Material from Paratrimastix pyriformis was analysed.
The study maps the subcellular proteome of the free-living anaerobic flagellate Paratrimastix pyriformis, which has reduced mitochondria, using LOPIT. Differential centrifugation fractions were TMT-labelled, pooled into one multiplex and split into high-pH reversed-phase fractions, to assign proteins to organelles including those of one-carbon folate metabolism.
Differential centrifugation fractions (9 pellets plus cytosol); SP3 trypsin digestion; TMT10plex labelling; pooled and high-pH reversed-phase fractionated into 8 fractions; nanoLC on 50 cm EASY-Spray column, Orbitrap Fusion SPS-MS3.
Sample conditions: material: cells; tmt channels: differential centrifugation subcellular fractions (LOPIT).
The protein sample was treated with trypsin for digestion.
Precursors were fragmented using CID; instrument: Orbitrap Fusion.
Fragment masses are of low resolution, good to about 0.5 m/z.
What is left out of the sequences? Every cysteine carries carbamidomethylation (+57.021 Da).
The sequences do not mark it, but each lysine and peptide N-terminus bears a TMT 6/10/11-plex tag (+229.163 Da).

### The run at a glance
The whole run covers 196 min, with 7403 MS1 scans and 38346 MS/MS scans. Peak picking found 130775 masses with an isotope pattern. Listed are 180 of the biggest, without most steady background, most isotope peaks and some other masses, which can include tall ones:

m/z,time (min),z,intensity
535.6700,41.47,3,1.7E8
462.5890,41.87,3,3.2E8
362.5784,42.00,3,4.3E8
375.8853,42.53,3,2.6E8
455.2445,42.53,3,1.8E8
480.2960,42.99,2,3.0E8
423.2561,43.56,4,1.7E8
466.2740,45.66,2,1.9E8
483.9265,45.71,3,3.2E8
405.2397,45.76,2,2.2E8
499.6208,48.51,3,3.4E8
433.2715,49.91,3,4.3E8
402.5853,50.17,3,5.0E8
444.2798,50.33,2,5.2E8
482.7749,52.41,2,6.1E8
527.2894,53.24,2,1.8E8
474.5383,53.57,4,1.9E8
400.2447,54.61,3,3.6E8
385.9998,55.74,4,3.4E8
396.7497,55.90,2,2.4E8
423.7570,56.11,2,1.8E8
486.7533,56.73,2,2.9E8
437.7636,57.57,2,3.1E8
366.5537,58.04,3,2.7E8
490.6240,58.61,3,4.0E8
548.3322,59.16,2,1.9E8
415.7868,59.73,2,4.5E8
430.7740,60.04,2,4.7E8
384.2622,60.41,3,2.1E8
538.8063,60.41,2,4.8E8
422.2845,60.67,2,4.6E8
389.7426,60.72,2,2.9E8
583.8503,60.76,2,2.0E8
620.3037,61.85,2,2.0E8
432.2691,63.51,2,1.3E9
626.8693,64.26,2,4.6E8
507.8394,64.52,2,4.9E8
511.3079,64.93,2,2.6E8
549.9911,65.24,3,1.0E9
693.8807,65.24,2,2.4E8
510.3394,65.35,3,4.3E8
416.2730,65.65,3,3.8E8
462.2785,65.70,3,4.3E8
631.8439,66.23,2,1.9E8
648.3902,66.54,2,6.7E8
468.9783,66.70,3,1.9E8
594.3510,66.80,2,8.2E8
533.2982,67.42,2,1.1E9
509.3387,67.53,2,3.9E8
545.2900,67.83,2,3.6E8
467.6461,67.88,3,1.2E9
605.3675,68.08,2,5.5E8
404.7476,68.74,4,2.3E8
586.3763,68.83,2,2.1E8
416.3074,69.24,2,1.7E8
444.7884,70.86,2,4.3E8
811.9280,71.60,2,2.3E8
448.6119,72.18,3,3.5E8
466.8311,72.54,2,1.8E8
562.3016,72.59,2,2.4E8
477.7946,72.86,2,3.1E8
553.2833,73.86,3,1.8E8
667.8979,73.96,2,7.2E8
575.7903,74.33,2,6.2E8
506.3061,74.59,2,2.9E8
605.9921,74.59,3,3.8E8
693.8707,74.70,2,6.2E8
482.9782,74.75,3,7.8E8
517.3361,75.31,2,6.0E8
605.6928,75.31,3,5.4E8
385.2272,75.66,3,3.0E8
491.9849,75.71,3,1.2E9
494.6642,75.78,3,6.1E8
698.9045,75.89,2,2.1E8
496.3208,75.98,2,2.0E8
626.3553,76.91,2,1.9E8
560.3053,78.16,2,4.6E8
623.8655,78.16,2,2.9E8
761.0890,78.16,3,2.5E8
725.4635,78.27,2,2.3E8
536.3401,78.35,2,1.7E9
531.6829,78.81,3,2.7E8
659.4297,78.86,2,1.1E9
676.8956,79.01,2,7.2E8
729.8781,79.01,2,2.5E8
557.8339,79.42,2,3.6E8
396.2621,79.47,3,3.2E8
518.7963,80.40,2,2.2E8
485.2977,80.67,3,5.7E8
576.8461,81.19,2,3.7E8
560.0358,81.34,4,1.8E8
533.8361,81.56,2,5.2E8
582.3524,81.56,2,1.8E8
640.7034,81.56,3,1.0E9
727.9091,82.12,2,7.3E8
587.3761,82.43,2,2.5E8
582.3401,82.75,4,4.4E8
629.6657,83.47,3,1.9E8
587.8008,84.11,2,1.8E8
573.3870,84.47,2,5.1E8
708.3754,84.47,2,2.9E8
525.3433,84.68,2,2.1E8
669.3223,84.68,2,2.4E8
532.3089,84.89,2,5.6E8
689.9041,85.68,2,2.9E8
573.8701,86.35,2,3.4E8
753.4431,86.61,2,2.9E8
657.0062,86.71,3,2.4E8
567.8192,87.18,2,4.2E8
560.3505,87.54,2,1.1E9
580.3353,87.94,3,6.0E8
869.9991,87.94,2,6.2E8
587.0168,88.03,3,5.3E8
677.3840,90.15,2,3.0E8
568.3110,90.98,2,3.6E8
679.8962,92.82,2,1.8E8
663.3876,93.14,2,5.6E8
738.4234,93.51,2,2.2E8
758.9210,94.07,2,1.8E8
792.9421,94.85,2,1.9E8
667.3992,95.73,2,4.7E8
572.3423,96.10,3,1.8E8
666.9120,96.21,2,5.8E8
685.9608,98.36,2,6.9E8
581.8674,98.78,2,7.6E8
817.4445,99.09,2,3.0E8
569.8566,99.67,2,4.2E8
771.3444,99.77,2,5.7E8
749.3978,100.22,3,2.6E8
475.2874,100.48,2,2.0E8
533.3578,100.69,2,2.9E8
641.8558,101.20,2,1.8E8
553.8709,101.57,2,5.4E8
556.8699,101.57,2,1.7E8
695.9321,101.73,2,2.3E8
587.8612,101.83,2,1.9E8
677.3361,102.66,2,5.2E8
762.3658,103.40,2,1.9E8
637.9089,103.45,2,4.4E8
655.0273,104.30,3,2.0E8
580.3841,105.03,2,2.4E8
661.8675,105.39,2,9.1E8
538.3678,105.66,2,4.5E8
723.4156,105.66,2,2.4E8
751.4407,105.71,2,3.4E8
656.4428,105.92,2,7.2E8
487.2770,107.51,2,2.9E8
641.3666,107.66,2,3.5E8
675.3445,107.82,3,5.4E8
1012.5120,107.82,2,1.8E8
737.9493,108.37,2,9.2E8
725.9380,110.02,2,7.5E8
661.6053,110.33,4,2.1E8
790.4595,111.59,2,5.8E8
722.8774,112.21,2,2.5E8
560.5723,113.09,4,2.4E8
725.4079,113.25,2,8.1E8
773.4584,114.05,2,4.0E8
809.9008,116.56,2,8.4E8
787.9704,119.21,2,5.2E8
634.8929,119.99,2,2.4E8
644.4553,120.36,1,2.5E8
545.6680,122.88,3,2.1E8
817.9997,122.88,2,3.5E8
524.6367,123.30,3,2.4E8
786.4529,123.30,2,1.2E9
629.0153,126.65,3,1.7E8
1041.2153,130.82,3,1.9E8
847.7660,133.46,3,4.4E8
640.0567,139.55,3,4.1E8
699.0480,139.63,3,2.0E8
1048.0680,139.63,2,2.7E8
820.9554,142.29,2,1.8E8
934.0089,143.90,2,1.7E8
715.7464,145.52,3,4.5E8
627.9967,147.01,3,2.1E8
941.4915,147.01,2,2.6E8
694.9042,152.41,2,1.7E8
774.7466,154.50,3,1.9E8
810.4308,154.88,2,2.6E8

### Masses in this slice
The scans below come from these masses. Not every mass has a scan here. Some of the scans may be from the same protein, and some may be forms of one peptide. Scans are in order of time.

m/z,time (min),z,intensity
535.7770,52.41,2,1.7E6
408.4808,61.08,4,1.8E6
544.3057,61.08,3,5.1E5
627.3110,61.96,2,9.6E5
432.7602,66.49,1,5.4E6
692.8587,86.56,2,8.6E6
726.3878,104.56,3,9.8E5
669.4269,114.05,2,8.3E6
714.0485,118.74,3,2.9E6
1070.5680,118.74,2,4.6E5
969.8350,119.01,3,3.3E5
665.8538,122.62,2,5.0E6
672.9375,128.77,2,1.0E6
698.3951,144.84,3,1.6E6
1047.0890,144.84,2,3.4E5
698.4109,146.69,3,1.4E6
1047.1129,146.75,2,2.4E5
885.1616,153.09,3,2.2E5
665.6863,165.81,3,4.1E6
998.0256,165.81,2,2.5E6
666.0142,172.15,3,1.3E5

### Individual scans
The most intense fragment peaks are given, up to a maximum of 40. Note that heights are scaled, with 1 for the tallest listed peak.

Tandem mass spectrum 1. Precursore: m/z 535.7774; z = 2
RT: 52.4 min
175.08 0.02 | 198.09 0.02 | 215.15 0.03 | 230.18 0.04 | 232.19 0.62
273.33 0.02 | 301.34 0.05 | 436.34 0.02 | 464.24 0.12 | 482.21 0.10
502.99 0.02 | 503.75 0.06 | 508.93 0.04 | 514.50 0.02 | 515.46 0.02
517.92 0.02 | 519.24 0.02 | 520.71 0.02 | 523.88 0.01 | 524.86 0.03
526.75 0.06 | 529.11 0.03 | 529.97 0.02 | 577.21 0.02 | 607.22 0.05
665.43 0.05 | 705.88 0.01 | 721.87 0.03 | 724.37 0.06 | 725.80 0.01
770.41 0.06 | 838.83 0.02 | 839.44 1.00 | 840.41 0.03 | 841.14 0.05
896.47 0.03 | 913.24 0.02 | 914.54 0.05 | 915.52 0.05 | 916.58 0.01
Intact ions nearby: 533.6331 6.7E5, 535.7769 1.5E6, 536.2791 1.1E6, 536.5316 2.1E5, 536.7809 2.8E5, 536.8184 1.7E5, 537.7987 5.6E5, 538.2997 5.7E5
Annotation: y1 +R = 175.08, y2 +G = 232.19, y5 +PYD = 607.22, y6 +Y = 770.41, b1 +A = 301.34, b2 +Y = 464.24, b4 +PY = 724.37, b5 +D = 839.44, b6 +G = 896.47, y2-NH3 = 215.15, a2 = 436.34, precursor-H2O²⁺ = 526.75, b5+i = 840.41
Potential peptides:
1) AYPYDGR [0.80]
From: Nuak2 protein (PAPYR_6908, A0ABQ8UFK6), if the peptide is right

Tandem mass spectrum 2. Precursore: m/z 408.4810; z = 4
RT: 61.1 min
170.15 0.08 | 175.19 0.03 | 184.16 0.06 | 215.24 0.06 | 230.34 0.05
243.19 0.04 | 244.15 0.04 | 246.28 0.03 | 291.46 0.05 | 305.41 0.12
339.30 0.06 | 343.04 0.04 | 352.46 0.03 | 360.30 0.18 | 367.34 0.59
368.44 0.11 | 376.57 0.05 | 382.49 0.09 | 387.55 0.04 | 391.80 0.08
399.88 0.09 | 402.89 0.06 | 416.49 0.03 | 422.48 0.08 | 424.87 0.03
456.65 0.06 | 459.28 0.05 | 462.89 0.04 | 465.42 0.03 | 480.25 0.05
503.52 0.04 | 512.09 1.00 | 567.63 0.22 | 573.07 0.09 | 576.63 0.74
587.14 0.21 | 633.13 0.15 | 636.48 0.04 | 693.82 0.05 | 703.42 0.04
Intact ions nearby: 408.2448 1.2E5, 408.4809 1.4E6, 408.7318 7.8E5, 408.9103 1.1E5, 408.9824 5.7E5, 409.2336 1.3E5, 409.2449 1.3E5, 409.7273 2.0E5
Annotation: y1 +R = 175.19, y2 +A = 246.28, y3 +N = 360.30, y4 +V = 459.28, y6 +PF = 703.42, y6²⁺ = 352.46, y8²⁺ +YR = 512.09, y9²⁺ +E = 576.63, y10²⁺ +L = 633.13, y10³⁺ = 422.48, b1 +H = 367.34, b2 +L = 480.25, b3²⁺ +E = 305.41, b7²⁺ = 587.14, b8²⁺ +V = 636.48, y9-H2O²⁺ = 567.63, a1 = 339.30, b1+i = 368.44
Potential peptides:
1) HLEYRPFVNAR [0.99]
From: Actin-binding protein F (PAPYR_115, A0ABQ8UXR4)

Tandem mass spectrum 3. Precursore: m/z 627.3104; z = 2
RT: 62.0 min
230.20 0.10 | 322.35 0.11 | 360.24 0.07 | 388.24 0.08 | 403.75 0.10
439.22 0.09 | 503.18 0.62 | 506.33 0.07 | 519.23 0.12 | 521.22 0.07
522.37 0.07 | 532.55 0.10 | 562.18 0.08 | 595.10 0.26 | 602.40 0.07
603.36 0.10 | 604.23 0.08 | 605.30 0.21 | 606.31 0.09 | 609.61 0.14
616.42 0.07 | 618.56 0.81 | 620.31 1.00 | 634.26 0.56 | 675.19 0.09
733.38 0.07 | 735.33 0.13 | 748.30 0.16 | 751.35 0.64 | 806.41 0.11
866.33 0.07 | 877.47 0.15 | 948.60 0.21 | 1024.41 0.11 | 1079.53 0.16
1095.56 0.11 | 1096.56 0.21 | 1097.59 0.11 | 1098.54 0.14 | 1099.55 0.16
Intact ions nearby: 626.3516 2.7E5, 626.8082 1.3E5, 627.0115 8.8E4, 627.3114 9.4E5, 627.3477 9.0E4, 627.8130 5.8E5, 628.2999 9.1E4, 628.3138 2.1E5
Annotation: y2 +FR = 322.35, y4 +PS = 506.33, y5 +N = 620.31, y6 +D = 735.33, y7 +M = 866.33, b2 +SA = 388.24, b3 +M = 519.23, b4 +D = 634.26, b5 +N = 748.30, b8 +PSF = 1079.53, y5-H2O = 602.40, y5-NH3 = 603.36, b4-H2O = 616.42, a2 = 360.24, precursor-H2O²⁺ = 618.56
Potential peptides:
1) SAMDNPSFR [0.99]
From: Nuak2 protein (PAPYR_6908, A0ABQ8UFK6)

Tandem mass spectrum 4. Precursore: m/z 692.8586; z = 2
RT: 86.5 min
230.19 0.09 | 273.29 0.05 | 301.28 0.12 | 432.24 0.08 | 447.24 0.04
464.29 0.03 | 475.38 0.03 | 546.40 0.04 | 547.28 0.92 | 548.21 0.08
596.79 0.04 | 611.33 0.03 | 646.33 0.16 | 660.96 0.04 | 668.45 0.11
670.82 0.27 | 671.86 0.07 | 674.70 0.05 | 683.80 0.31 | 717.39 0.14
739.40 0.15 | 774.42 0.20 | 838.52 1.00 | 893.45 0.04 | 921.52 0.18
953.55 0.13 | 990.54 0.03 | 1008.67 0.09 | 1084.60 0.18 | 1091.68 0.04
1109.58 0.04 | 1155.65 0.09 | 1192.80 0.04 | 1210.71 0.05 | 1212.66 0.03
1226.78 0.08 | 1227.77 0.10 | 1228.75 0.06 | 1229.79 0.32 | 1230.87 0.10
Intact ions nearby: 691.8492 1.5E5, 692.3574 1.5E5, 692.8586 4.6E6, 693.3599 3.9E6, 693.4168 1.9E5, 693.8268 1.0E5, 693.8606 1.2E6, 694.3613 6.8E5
Annotation: y4 = 464.29, y5 +F = 611.33, y6 +G = 668.45, y7 +A = 739.40, y8 +V = 838.52, y9 +D = 953.55, y10 +M = 1084.60, b1 +A = 301.28, b2 +M = 432.24, b3 +D = 547.28, b4 +V = 646.33, b5 +A = 717.39, b6 +G = 774.42, b7 +F = 921.52, b8 +S = 1008.67, b9 +T = 1109.58, b10 +T = 1210.71, y4-NH3 = 447.24, b8-H2O = 990.54, b9-H2O = 1091.68, a1 = 273.29, a7 = 893.45, precursor-H2O²⁺ = 683.80, b3+i = 548.21
Potential peptides:
1) AMDVAGFSTTR [0.99]
From: Actin-binding protein F (PAPYR_115, A0ABQ8UXR4)

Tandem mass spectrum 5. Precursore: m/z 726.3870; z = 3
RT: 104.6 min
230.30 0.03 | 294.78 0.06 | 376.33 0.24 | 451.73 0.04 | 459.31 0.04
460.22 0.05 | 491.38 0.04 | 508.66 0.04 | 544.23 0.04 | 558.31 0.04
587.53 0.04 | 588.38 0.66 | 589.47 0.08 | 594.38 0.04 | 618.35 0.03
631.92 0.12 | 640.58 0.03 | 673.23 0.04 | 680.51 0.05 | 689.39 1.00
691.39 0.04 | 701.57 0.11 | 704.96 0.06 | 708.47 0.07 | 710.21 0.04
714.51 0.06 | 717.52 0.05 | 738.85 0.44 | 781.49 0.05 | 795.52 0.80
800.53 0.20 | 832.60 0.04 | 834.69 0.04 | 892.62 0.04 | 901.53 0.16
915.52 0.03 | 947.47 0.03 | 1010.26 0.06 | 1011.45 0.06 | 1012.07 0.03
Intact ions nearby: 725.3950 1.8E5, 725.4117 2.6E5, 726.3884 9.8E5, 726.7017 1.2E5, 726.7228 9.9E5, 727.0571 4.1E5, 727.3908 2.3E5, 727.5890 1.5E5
Annotation: y1 +K = 376.33, y2 +D = 491.38, y3 +P = 588.38, y3²⁺ = 294.78, y4 +L = 701.57, y5 +V = 800.53, y6 +D = 915.52, b5²⁺ = 451.73, b8²⁺ +NVF = 631.92, b9²⁺ +D = 689.39, b10²⁺ +V = 738.85, b11²⁺ +L = 795.52, b13²⁺ +PD = 901.53, a2 = 460.22, y3+i = 589.47
Potential peptides:
1) EEREENVFDVLPDK [0.99]
From: DNA-directed RNA polymerase I (PAPYR_427, A0ABQ8UVP7)

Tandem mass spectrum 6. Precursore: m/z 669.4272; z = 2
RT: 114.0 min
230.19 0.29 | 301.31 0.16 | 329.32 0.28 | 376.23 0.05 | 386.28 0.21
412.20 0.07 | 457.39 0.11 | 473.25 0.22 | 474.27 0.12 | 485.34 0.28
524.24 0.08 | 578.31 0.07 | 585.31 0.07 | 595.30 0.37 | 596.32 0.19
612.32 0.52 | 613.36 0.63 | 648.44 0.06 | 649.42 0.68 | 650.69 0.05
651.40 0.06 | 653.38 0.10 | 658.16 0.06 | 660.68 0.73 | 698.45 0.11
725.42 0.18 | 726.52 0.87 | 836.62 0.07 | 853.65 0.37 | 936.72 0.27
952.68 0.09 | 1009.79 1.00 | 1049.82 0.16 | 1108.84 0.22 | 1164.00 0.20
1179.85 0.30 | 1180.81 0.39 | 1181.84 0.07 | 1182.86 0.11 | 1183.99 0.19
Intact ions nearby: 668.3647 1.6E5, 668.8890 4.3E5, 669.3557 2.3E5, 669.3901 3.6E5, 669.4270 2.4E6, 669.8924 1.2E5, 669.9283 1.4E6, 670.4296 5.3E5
Annotation: y5 = 612.32, y6 +I = 725.42, y7 +Q = 853.65, y8 +V = 952.68, y9 +G = 1009.79, b1 +V = 329.32, b2 +G = 386.28, b3 +V = 485.34, b4 +Q = 613.36, b5 +I = 726.52, b7 +PL = 936.72, b8 +I = 1049.82, b9 +N = 1164.00, y7-NH3 = 836.62, b4-H2O = 595.30, a1 = 301.31, a3 = 457.39, a4 = 585.31, a5 = 698.45, precursor-H2O²⁺ = 660.68
Potential peptides:
1) VGVQIPLINR [0.99]
From: Nicotinic receptor-associated protein 1 (PAPYR_5258, A0ABQ8UIB4)

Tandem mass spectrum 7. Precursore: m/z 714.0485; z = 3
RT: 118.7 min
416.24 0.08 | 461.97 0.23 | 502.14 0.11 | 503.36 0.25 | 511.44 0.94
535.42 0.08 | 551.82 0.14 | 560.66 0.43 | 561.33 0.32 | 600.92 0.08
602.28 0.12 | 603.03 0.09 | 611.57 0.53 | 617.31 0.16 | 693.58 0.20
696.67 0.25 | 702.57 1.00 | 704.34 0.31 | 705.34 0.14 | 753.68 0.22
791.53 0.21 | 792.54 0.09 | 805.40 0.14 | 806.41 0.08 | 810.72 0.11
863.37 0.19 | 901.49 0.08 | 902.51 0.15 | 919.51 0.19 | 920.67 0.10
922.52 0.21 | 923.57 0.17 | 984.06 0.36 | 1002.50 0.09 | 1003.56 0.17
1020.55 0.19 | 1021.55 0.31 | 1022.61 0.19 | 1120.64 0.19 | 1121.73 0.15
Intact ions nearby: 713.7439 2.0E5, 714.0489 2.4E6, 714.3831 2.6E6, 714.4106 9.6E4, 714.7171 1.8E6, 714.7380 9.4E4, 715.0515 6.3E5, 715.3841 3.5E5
Annotation: y3 +QLR = 416.24, y4 +S = 503.36, y5 +N = 617.31, y6 +S = 704.34, y7 +T = 805.40, y8 +N = 919.51, y9 +T = 1020.55, b5 = 791.53, b6 +M = 922.52, b7 +V = 1021.55, b8 +V = 1120.64, b9²⁺ +T = 611.57, y8-H2O = 901.49, y9-H2O = 1002.50, y11-H2O²⁺ = 600.92, b7-H2O = 1003.56, y10²⁺ or b8²⁺ = 560.66, y6+i = 705.34, b5+i = 792.54, y7+i = 806.41, y8+i = 920.67, b7+i = 1022.61, b8+i = 1121.73
Potential peptides:
1) VYGIEMVVTNTSNSQLR [0.99]
From: Actin-binding protein F (PAPYR_115, A0ABQ8UXR4)

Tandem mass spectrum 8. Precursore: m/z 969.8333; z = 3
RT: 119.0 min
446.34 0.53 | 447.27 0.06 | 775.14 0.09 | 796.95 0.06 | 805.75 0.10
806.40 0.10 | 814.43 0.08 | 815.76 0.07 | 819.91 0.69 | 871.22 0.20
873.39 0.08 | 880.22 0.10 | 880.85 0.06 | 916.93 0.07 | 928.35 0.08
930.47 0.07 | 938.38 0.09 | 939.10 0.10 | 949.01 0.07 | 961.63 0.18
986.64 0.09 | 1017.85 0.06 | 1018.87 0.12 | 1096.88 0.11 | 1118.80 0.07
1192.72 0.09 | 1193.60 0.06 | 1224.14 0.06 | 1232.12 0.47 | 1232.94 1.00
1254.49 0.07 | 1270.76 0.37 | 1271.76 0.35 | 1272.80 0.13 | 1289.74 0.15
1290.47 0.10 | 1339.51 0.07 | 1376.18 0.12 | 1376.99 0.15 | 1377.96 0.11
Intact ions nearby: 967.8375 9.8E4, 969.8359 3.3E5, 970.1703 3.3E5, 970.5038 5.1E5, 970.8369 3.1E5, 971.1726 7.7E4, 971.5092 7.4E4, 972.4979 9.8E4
Annotation: y8 = 928.35, y12 = 1270.76, y14²⁺ +MK = 880.22, y15²⁺ +Y = 961.63, y20²⁺ = 1232.12, b2 +TD = 446.34, b6 = 873.39, b7 +L = 986.64, b10²⁺ +YMK = 819.91, y13-H2O²⁺ = 805.75, y14-H2O²⁺ = 871.22, b13-H2O²⁺ = 938.38, y13²⁺ or y7-NH3 = 814.43, b2+i = 447.27, y12+i = 1271.76
Potential peptides:
1) TDPCAVLYMKPTGSPNWAEVGR [0.85]
From: Nicotinic receptor-associated protein 1 (PAPYR_5258, A0ABQ8UIB4)

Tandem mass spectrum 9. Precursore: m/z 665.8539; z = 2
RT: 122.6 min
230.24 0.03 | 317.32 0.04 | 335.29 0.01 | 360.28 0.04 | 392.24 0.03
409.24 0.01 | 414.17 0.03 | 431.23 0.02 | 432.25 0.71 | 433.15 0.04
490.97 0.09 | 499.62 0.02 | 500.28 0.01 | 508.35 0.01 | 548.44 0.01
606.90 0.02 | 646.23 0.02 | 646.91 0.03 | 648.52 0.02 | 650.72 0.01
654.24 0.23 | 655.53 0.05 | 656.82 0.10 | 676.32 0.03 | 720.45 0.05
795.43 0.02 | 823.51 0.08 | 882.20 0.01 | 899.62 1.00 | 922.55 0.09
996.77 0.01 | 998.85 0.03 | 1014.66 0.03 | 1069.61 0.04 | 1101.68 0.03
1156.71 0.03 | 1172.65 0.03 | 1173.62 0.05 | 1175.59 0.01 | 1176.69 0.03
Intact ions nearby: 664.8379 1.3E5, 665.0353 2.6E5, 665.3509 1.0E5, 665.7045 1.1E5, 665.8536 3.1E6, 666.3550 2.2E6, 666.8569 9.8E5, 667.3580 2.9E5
Annotation: y5 = 655.53, y7 +PF = 899.62, y8 +D = 1014.66, b1 +S = 317.32, b2 +D = 432.25, b4 +PF = 676.32, b5 +F = 823.51, b6 +V = 922.55, b7 +F = 1069.61, b8 +S = 1156.71, y3-NH3 = 392.24, b2-H2O = 414.17, precursor-H2O²⁺ = 656.82, b2+i = 433.15
Potential peptides:
1) SDPFFVFSR [0.99]
From: Nicotinic receptor-associated protein 1 (PAPYR_5258, A0ABQ8UIB4)

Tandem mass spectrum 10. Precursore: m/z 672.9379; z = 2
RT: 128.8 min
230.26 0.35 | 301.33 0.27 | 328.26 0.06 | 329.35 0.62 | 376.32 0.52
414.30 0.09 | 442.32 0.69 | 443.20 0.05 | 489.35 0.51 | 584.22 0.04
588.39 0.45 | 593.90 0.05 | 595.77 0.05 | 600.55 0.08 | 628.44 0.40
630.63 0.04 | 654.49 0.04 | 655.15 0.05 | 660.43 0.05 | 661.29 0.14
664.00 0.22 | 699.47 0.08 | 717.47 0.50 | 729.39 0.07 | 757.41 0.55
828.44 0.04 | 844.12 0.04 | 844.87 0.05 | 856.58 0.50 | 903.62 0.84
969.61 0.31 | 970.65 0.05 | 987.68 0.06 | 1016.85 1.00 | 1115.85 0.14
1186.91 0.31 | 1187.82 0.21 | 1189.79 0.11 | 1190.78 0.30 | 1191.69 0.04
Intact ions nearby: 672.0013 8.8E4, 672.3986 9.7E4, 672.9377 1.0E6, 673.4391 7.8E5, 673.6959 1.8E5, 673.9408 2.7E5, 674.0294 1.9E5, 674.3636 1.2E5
Annotation: y1 +K = 376.32, y2 +I = 489.35, y3 +V = 588.39, y4 +E = 717.47, y5 +W = 903.62, y6 +L = 1016.85, b1 +V = 329.35, b2 +L = 442.32, b3 +W = 628.44, b4 +E = 757.41, b5 +V = 856.58, b6 +I = 969.61, y4-H2O = 699.47, a1 = 301.33, a2 = 414.30, a3 = 600.55, a4 = 729.39, a5 = 828.44, precursor-H2O²⁺ = 664.00, b2+i = 443.20, b6+i = 970.65
Potential peptides:
1) VLWEVIK [0.99]
From: Calcium/proton exchanger (PAPYR_4521, A0ABQ8UKY3)

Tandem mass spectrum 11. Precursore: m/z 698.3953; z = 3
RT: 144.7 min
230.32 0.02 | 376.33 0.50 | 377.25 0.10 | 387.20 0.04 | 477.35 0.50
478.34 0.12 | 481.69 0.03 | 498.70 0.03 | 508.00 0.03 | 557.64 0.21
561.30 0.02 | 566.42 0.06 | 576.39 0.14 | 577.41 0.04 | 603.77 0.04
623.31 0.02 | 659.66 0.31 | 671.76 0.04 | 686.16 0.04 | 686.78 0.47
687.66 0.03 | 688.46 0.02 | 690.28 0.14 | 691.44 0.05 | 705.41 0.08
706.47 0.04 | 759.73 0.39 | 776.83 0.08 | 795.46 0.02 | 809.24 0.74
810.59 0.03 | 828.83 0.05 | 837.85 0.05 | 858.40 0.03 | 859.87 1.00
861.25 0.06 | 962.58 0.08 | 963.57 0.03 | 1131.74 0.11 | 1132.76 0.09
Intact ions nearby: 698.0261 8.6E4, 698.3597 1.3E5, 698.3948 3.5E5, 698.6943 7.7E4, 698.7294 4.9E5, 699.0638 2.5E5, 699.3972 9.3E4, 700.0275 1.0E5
Annotation: y1 +K = 376.33, y2 +T = 477.35, y3 +V = 576.39, y4 +E = 705.41, y6 +WA = 962.58, b3 +AFL = 561.30, b4 +E = 690.28, b6 +PA = 858.40, b9 +SSV = 1131.74, b10²⁺ +W = 659.66, b12²⁺ +AE = 759.73, b13²⁺ +V = 809.24, b14²⁺ +T = 859.87, b8-H2O²⁺ = 508.00, b9-H2O²⁺ = 557.64, y1+i = 377.25, y2+i = 478.34, y3+i = 577.41, b4+i = 691.44, y4+i = 706.47, y6+i = 963.57, b9+i = 1132.76
Potential peptides:
1) AFLEPASSVWAEVTK [0.99]
From: Nuak2 protein (PAPYR_6908, A0ABQ8UFK6)

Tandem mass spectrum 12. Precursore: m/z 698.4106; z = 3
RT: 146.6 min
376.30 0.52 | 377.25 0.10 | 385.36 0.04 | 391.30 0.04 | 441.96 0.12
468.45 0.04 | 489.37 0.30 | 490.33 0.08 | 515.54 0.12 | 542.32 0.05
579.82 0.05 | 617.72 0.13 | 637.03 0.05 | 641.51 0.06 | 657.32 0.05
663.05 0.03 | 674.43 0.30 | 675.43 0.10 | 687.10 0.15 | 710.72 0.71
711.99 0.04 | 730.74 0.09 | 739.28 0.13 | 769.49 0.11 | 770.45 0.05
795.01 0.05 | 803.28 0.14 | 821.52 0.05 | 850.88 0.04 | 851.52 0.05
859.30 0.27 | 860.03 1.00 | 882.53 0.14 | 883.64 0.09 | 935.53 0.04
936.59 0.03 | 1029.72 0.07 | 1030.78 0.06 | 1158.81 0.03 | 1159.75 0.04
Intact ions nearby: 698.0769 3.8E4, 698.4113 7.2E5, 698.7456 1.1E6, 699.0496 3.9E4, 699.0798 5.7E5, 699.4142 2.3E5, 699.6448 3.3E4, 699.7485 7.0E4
Annotation: y1 +K = 376.30, y2 +L = 489.37, y4 +GQ = 674.43, y5 +F = 821.52, y6 +N = 935.53, y6²⁺ = 468.45, y9²⁺ +LFE = 663.05, b3 +ALQ = 542.32, b4 +V = 641.51, b5 +Q = 769.49, b6 +L = 882.53, b6²⁺ = 441.96, b7 +F = 1029.72, b7²⁺ = 515.54, b8 +E = 1158.81, b8²⁺ = 579.82, b9²⁺ +N = 637.03, b10²⁺ +F = 710.72, b11²⁺ +G = 739.28, b12²⁺ +Q = 803.28, b13²⁺ +L = 859.30, y1+i = 377.25, y2+i = 490.33, y4+i = 675.43, b5+i = 770.45, b6+i = 883.64, b7+i = 1030.78
Potential peptides:
1) ALQVQLFENFGQLK [0.99]
From: Actin-binding protein F (PAPYR_115, A0ABQ8UXR4)

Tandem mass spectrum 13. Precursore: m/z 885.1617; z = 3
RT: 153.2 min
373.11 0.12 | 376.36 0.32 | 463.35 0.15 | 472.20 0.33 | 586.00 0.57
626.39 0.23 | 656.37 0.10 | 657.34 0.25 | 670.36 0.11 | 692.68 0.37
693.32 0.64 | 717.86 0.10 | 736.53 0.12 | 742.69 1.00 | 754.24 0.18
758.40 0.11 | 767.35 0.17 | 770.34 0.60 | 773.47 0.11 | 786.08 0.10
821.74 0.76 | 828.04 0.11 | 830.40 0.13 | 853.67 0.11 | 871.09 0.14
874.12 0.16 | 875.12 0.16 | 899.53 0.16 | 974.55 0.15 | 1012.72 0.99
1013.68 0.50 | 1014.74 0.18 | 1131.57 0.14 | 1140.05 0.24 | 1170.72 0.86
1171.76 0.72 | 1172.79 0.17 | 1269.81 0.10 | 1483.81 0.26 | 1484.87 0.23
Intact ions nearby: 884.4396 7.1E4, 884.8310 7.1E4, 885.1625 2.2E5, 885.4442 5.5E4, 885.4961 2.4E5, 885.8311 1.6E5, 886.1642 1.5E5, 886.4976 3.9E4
Annotation: y1 +K = 376.36, y2 +S = 463.35, y3 +Y = 626.39, y4 +F = 773.47, y5 +G = 830.40, y7 +SG = 974.55, y9 +PV = 1170.72, y9²⁺ = 586.00, y10 +V = 1269.81, y14²⁺ = 821.74, b4 = 670.36, b6 +TQ = 899.53, b7 +I = 1012.72, b10²⁺ +PM(ox)G = 657.34, b11²⁺ +A = 693.32, b12 +V = 1483.81, b12²⁺ = 742.69, b20²⁺ = 1140.05, b15-H2O²⁺ = 875.12, b7+i = 1013.68, y9+i = 1171.76, b12+i = 1484.87
Potential peptides:
1) LDVLTQIPM(ox)GAVPVSGGFYSK [0.99]
From: Actin-binding protein F (PAPYR_115, A0ABQ8UXR4)

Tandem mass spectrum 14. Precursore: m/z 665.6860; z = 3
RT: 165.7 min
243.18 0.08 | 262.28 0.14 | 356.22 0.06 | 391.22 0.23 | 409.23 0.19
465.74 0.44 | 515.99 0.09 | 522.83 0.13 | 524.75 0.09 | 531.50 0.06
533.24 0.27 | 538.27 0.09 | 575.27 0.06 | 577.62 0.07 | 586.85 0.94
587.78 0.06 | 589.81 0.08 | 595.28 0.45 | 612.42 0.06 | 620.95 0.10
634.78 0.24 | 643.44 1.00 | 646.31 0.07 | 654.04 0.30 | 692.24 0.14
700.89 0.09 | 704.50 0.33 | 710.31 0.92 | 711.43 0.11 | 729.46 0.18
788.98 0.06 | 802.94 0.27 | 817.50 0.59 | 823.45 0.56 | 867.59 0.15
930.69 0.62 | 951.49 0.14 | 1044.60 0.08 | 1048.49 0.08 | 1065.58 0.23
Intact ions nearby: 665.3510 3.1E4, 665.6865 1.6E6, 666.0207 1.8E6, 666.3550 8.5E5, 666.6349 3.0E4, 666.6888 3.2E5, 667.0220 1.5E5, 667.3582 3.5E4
Annotation: y2 +SR = 262.28, y3 +E = 391.22, y4 +F = 538.27, y5 +G = 595.28, y6 +D = 710.31, y7 +L = 823.45, y8 +Q = 951.49, y9 +N = 1065.58, y9²⁺ = 533.24, y10²⁺ +L = 589.81, y11²⁺ +L = 646.31, b3 +TML = 575.27, b4 +E = 704.50, b5 +L = 817.50, b5²⁺ = 409.23, b6 +L = 930.69, b7 +N = 1044.60, b7²⁺ = 522.83, b8²⁺ +Q = 586.85, b9²⁺ +L = 643.44, b10²⁺ +D = 700.89, b11²⁺ +G = 729.46, b12²⁺ +F = 802.94, b13²⁺ +E = 867.59, y9-NH3 = 1048.49, y9-NH3²⁺ or y9-H2O²⁺ = 524.75, y6-H2O or b10-H2O²⁺ = 692.24, y6+i = 711.43
Potential peptides:
1) TMLELLNQLDGFESR [0.99]
From: 26S proteasome regulatory subunit 7 (PAPYR_10543, A0ABQ8U9I3)

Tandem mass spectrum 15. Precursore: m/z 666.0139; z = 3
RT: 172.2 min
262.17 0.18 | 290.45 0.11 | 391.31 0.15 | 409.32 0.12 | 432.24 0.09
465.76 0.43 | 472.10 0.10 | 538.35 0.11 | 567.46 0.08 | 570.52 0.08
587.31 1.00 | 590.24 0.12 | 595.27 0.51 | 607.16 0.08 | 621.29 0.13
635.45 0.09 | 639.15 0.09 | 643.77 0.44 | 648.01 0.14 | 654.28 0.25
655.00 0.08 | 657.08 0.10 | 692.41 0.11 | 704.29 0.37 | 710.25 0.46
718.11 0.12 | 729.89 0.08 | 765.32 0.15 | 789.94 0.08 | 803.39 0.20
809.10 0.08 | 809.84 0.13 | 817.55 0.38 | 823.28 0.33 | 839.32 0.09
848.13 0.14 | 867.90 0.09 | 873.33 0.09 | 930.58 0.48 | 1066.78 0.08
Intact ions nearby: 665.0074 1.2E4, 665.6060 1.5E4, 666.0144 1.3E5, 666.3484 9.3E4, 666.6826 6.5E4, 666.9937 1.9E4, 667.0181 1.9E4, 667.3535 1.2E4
Against scan 14, this peptide measures about 0.98 Da heavier. The peaks in common include scan 14's b13²⁺, y2, y3, y4, y5, y6, y7 and y10²⁺.
Annotation: y2 +SR = 262.17, y3 +E = 391.31, y4 +F = 538.35, y5 +G = 595.27, y6 +D = 710.25, y7 +L = 823.28, y9 +NQ(deam) = 1066.78, y10²⁺ +L = 590.24, b4 = 704.29, b5 +L = 817.55, b6 +L = 930.58, b6²⁺ = 465.76, b8²⁺ +NQ(deam) = 587.31, b9²⁺ +L = 643.77, b11²⁺ +DG = 729.89, b12²⁺ +F = 803.39, b13²⁺ +E = 867.90, y6-H2O or b10-H2O²⁺ = 692.41
Potential peptides:
1) TMLELLNQ(deam)LDGFESR [0.55]
2) TMLELLN(deam)QLDGFESR [0.45]
The site of the modification is ambiguous.
From: 26S proteasome regulatory subunit 7 (PAPYR_10543, A0ABQ8U9I3)

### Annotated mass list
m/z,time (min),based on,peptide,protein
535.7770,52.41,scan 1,AYPYDGR (uncertain),"Nuak2 protein (A0ABQ8UFK6), if the peptide is right"
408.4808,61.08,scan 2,HLEYRPFVNAR,Actin-binding protein F (A0ABQ8UXR4)
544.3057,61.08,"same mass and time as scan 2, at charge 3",HLEYRPFVNAR,Actin-binding protein F (A0ABQ8UXR4)
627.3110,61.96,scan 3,SAMDNPSFR,Nuak2 protein (A0ABQ8UFK6)
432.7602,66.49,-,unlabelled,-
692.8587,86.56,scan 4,AMDVAGFSTTR,Actin-binding protein F (A0ABQ8UXR4)
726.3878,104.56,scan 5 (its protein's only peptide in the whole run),EEREENVFDVLPDK,DNA-directed RNA polymerase I (A0ABQ8UVP7) (rests on one peptide)
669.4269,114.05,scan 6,VGVQIPLINR,Nicotinic receptor-associated protein 1 (A0ABQ8UIB4)
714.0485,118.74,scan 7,VYGIEMVVTNTSNSQLR,Actin-binding protein F (A0ABQ8UXR4)
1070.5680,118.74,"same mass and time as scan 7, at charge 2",VYGIEMVVTNTSNSQLR,Actin-binding protein F (A0ABQ8UXR4)
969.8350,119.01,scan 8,TDPCAVLYMKPTGSPNWAEVGR,Nicotinic receptor-associated protein 1 (A0ABQ8UIB4)
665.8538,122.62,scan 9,SDPFFVFSR,Nicotinic receptor-associated protein 1 (A0ABQ8UIB4)
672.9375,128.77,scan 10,VLWEVIK,Calcium/proton exchanger (A0ABQ8UKY3)
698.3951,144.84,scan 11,AFLEPASSVWAEVTK,Nuak2 protein (A0ABQ8UFK6)
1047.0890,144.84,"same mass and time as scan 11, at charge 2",AFLEPASSVWAEVTK,Nuak2 protein (A0ABQ8UFK6)
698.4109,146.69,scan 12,ALQVQLFENFGQLK,Actin-binding protein F (A0ABQ8UXR4)
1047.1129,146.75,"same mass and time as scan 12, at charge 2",ALQVQLFENFGQLK,Actin-binding protein F (A0ABQ8UXR4)
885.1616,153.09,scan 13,LDVLTQIPM(ox)GAVPVSGGFYSK,Actin-binding protein F (A0ABQ8UXR4)
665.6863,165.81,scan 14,TMLELLNQLDGFESR,26S proteasome regulatory subunit 7 (A0ABQ8U9I3)
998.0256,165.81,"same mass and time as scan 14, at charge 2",TMLELLNQLDGFESR,26S proteasome regulatory subunit 7 (A0ABQ8U9I3)
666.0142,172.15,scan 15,TMLELLNQ(deam)LDGFESR (site uncertain),26S proteasome regulatory subunit 7 (A0ABQ8U9I3)

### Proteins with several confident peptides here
- Scans 2, 4, 7, 12 and 13: 5 peptides of Actin-binding protein F (PAPYR_115, A0ABQ8UXR4). These scans cover residues 1763-1800, 1803-1813, 1982-1992 and 2327-2340 of its 2416 residues.
- Scans 3 and 11: 2 peptides of Nuak2 protein (PAPYR_6908, A0ABQ8UFK6). These scans cover residues 209-232 of its 449 residues. Scan 1 may belong here too.
- Scans 6, 8 and 9: 3 peptides of Nicotinic receptor-associated protein 1 (PAPYR_5258, A0ABQ8UIB4). These scans cover residues 32-53, 147-155 and 263-272 of its 572 residues.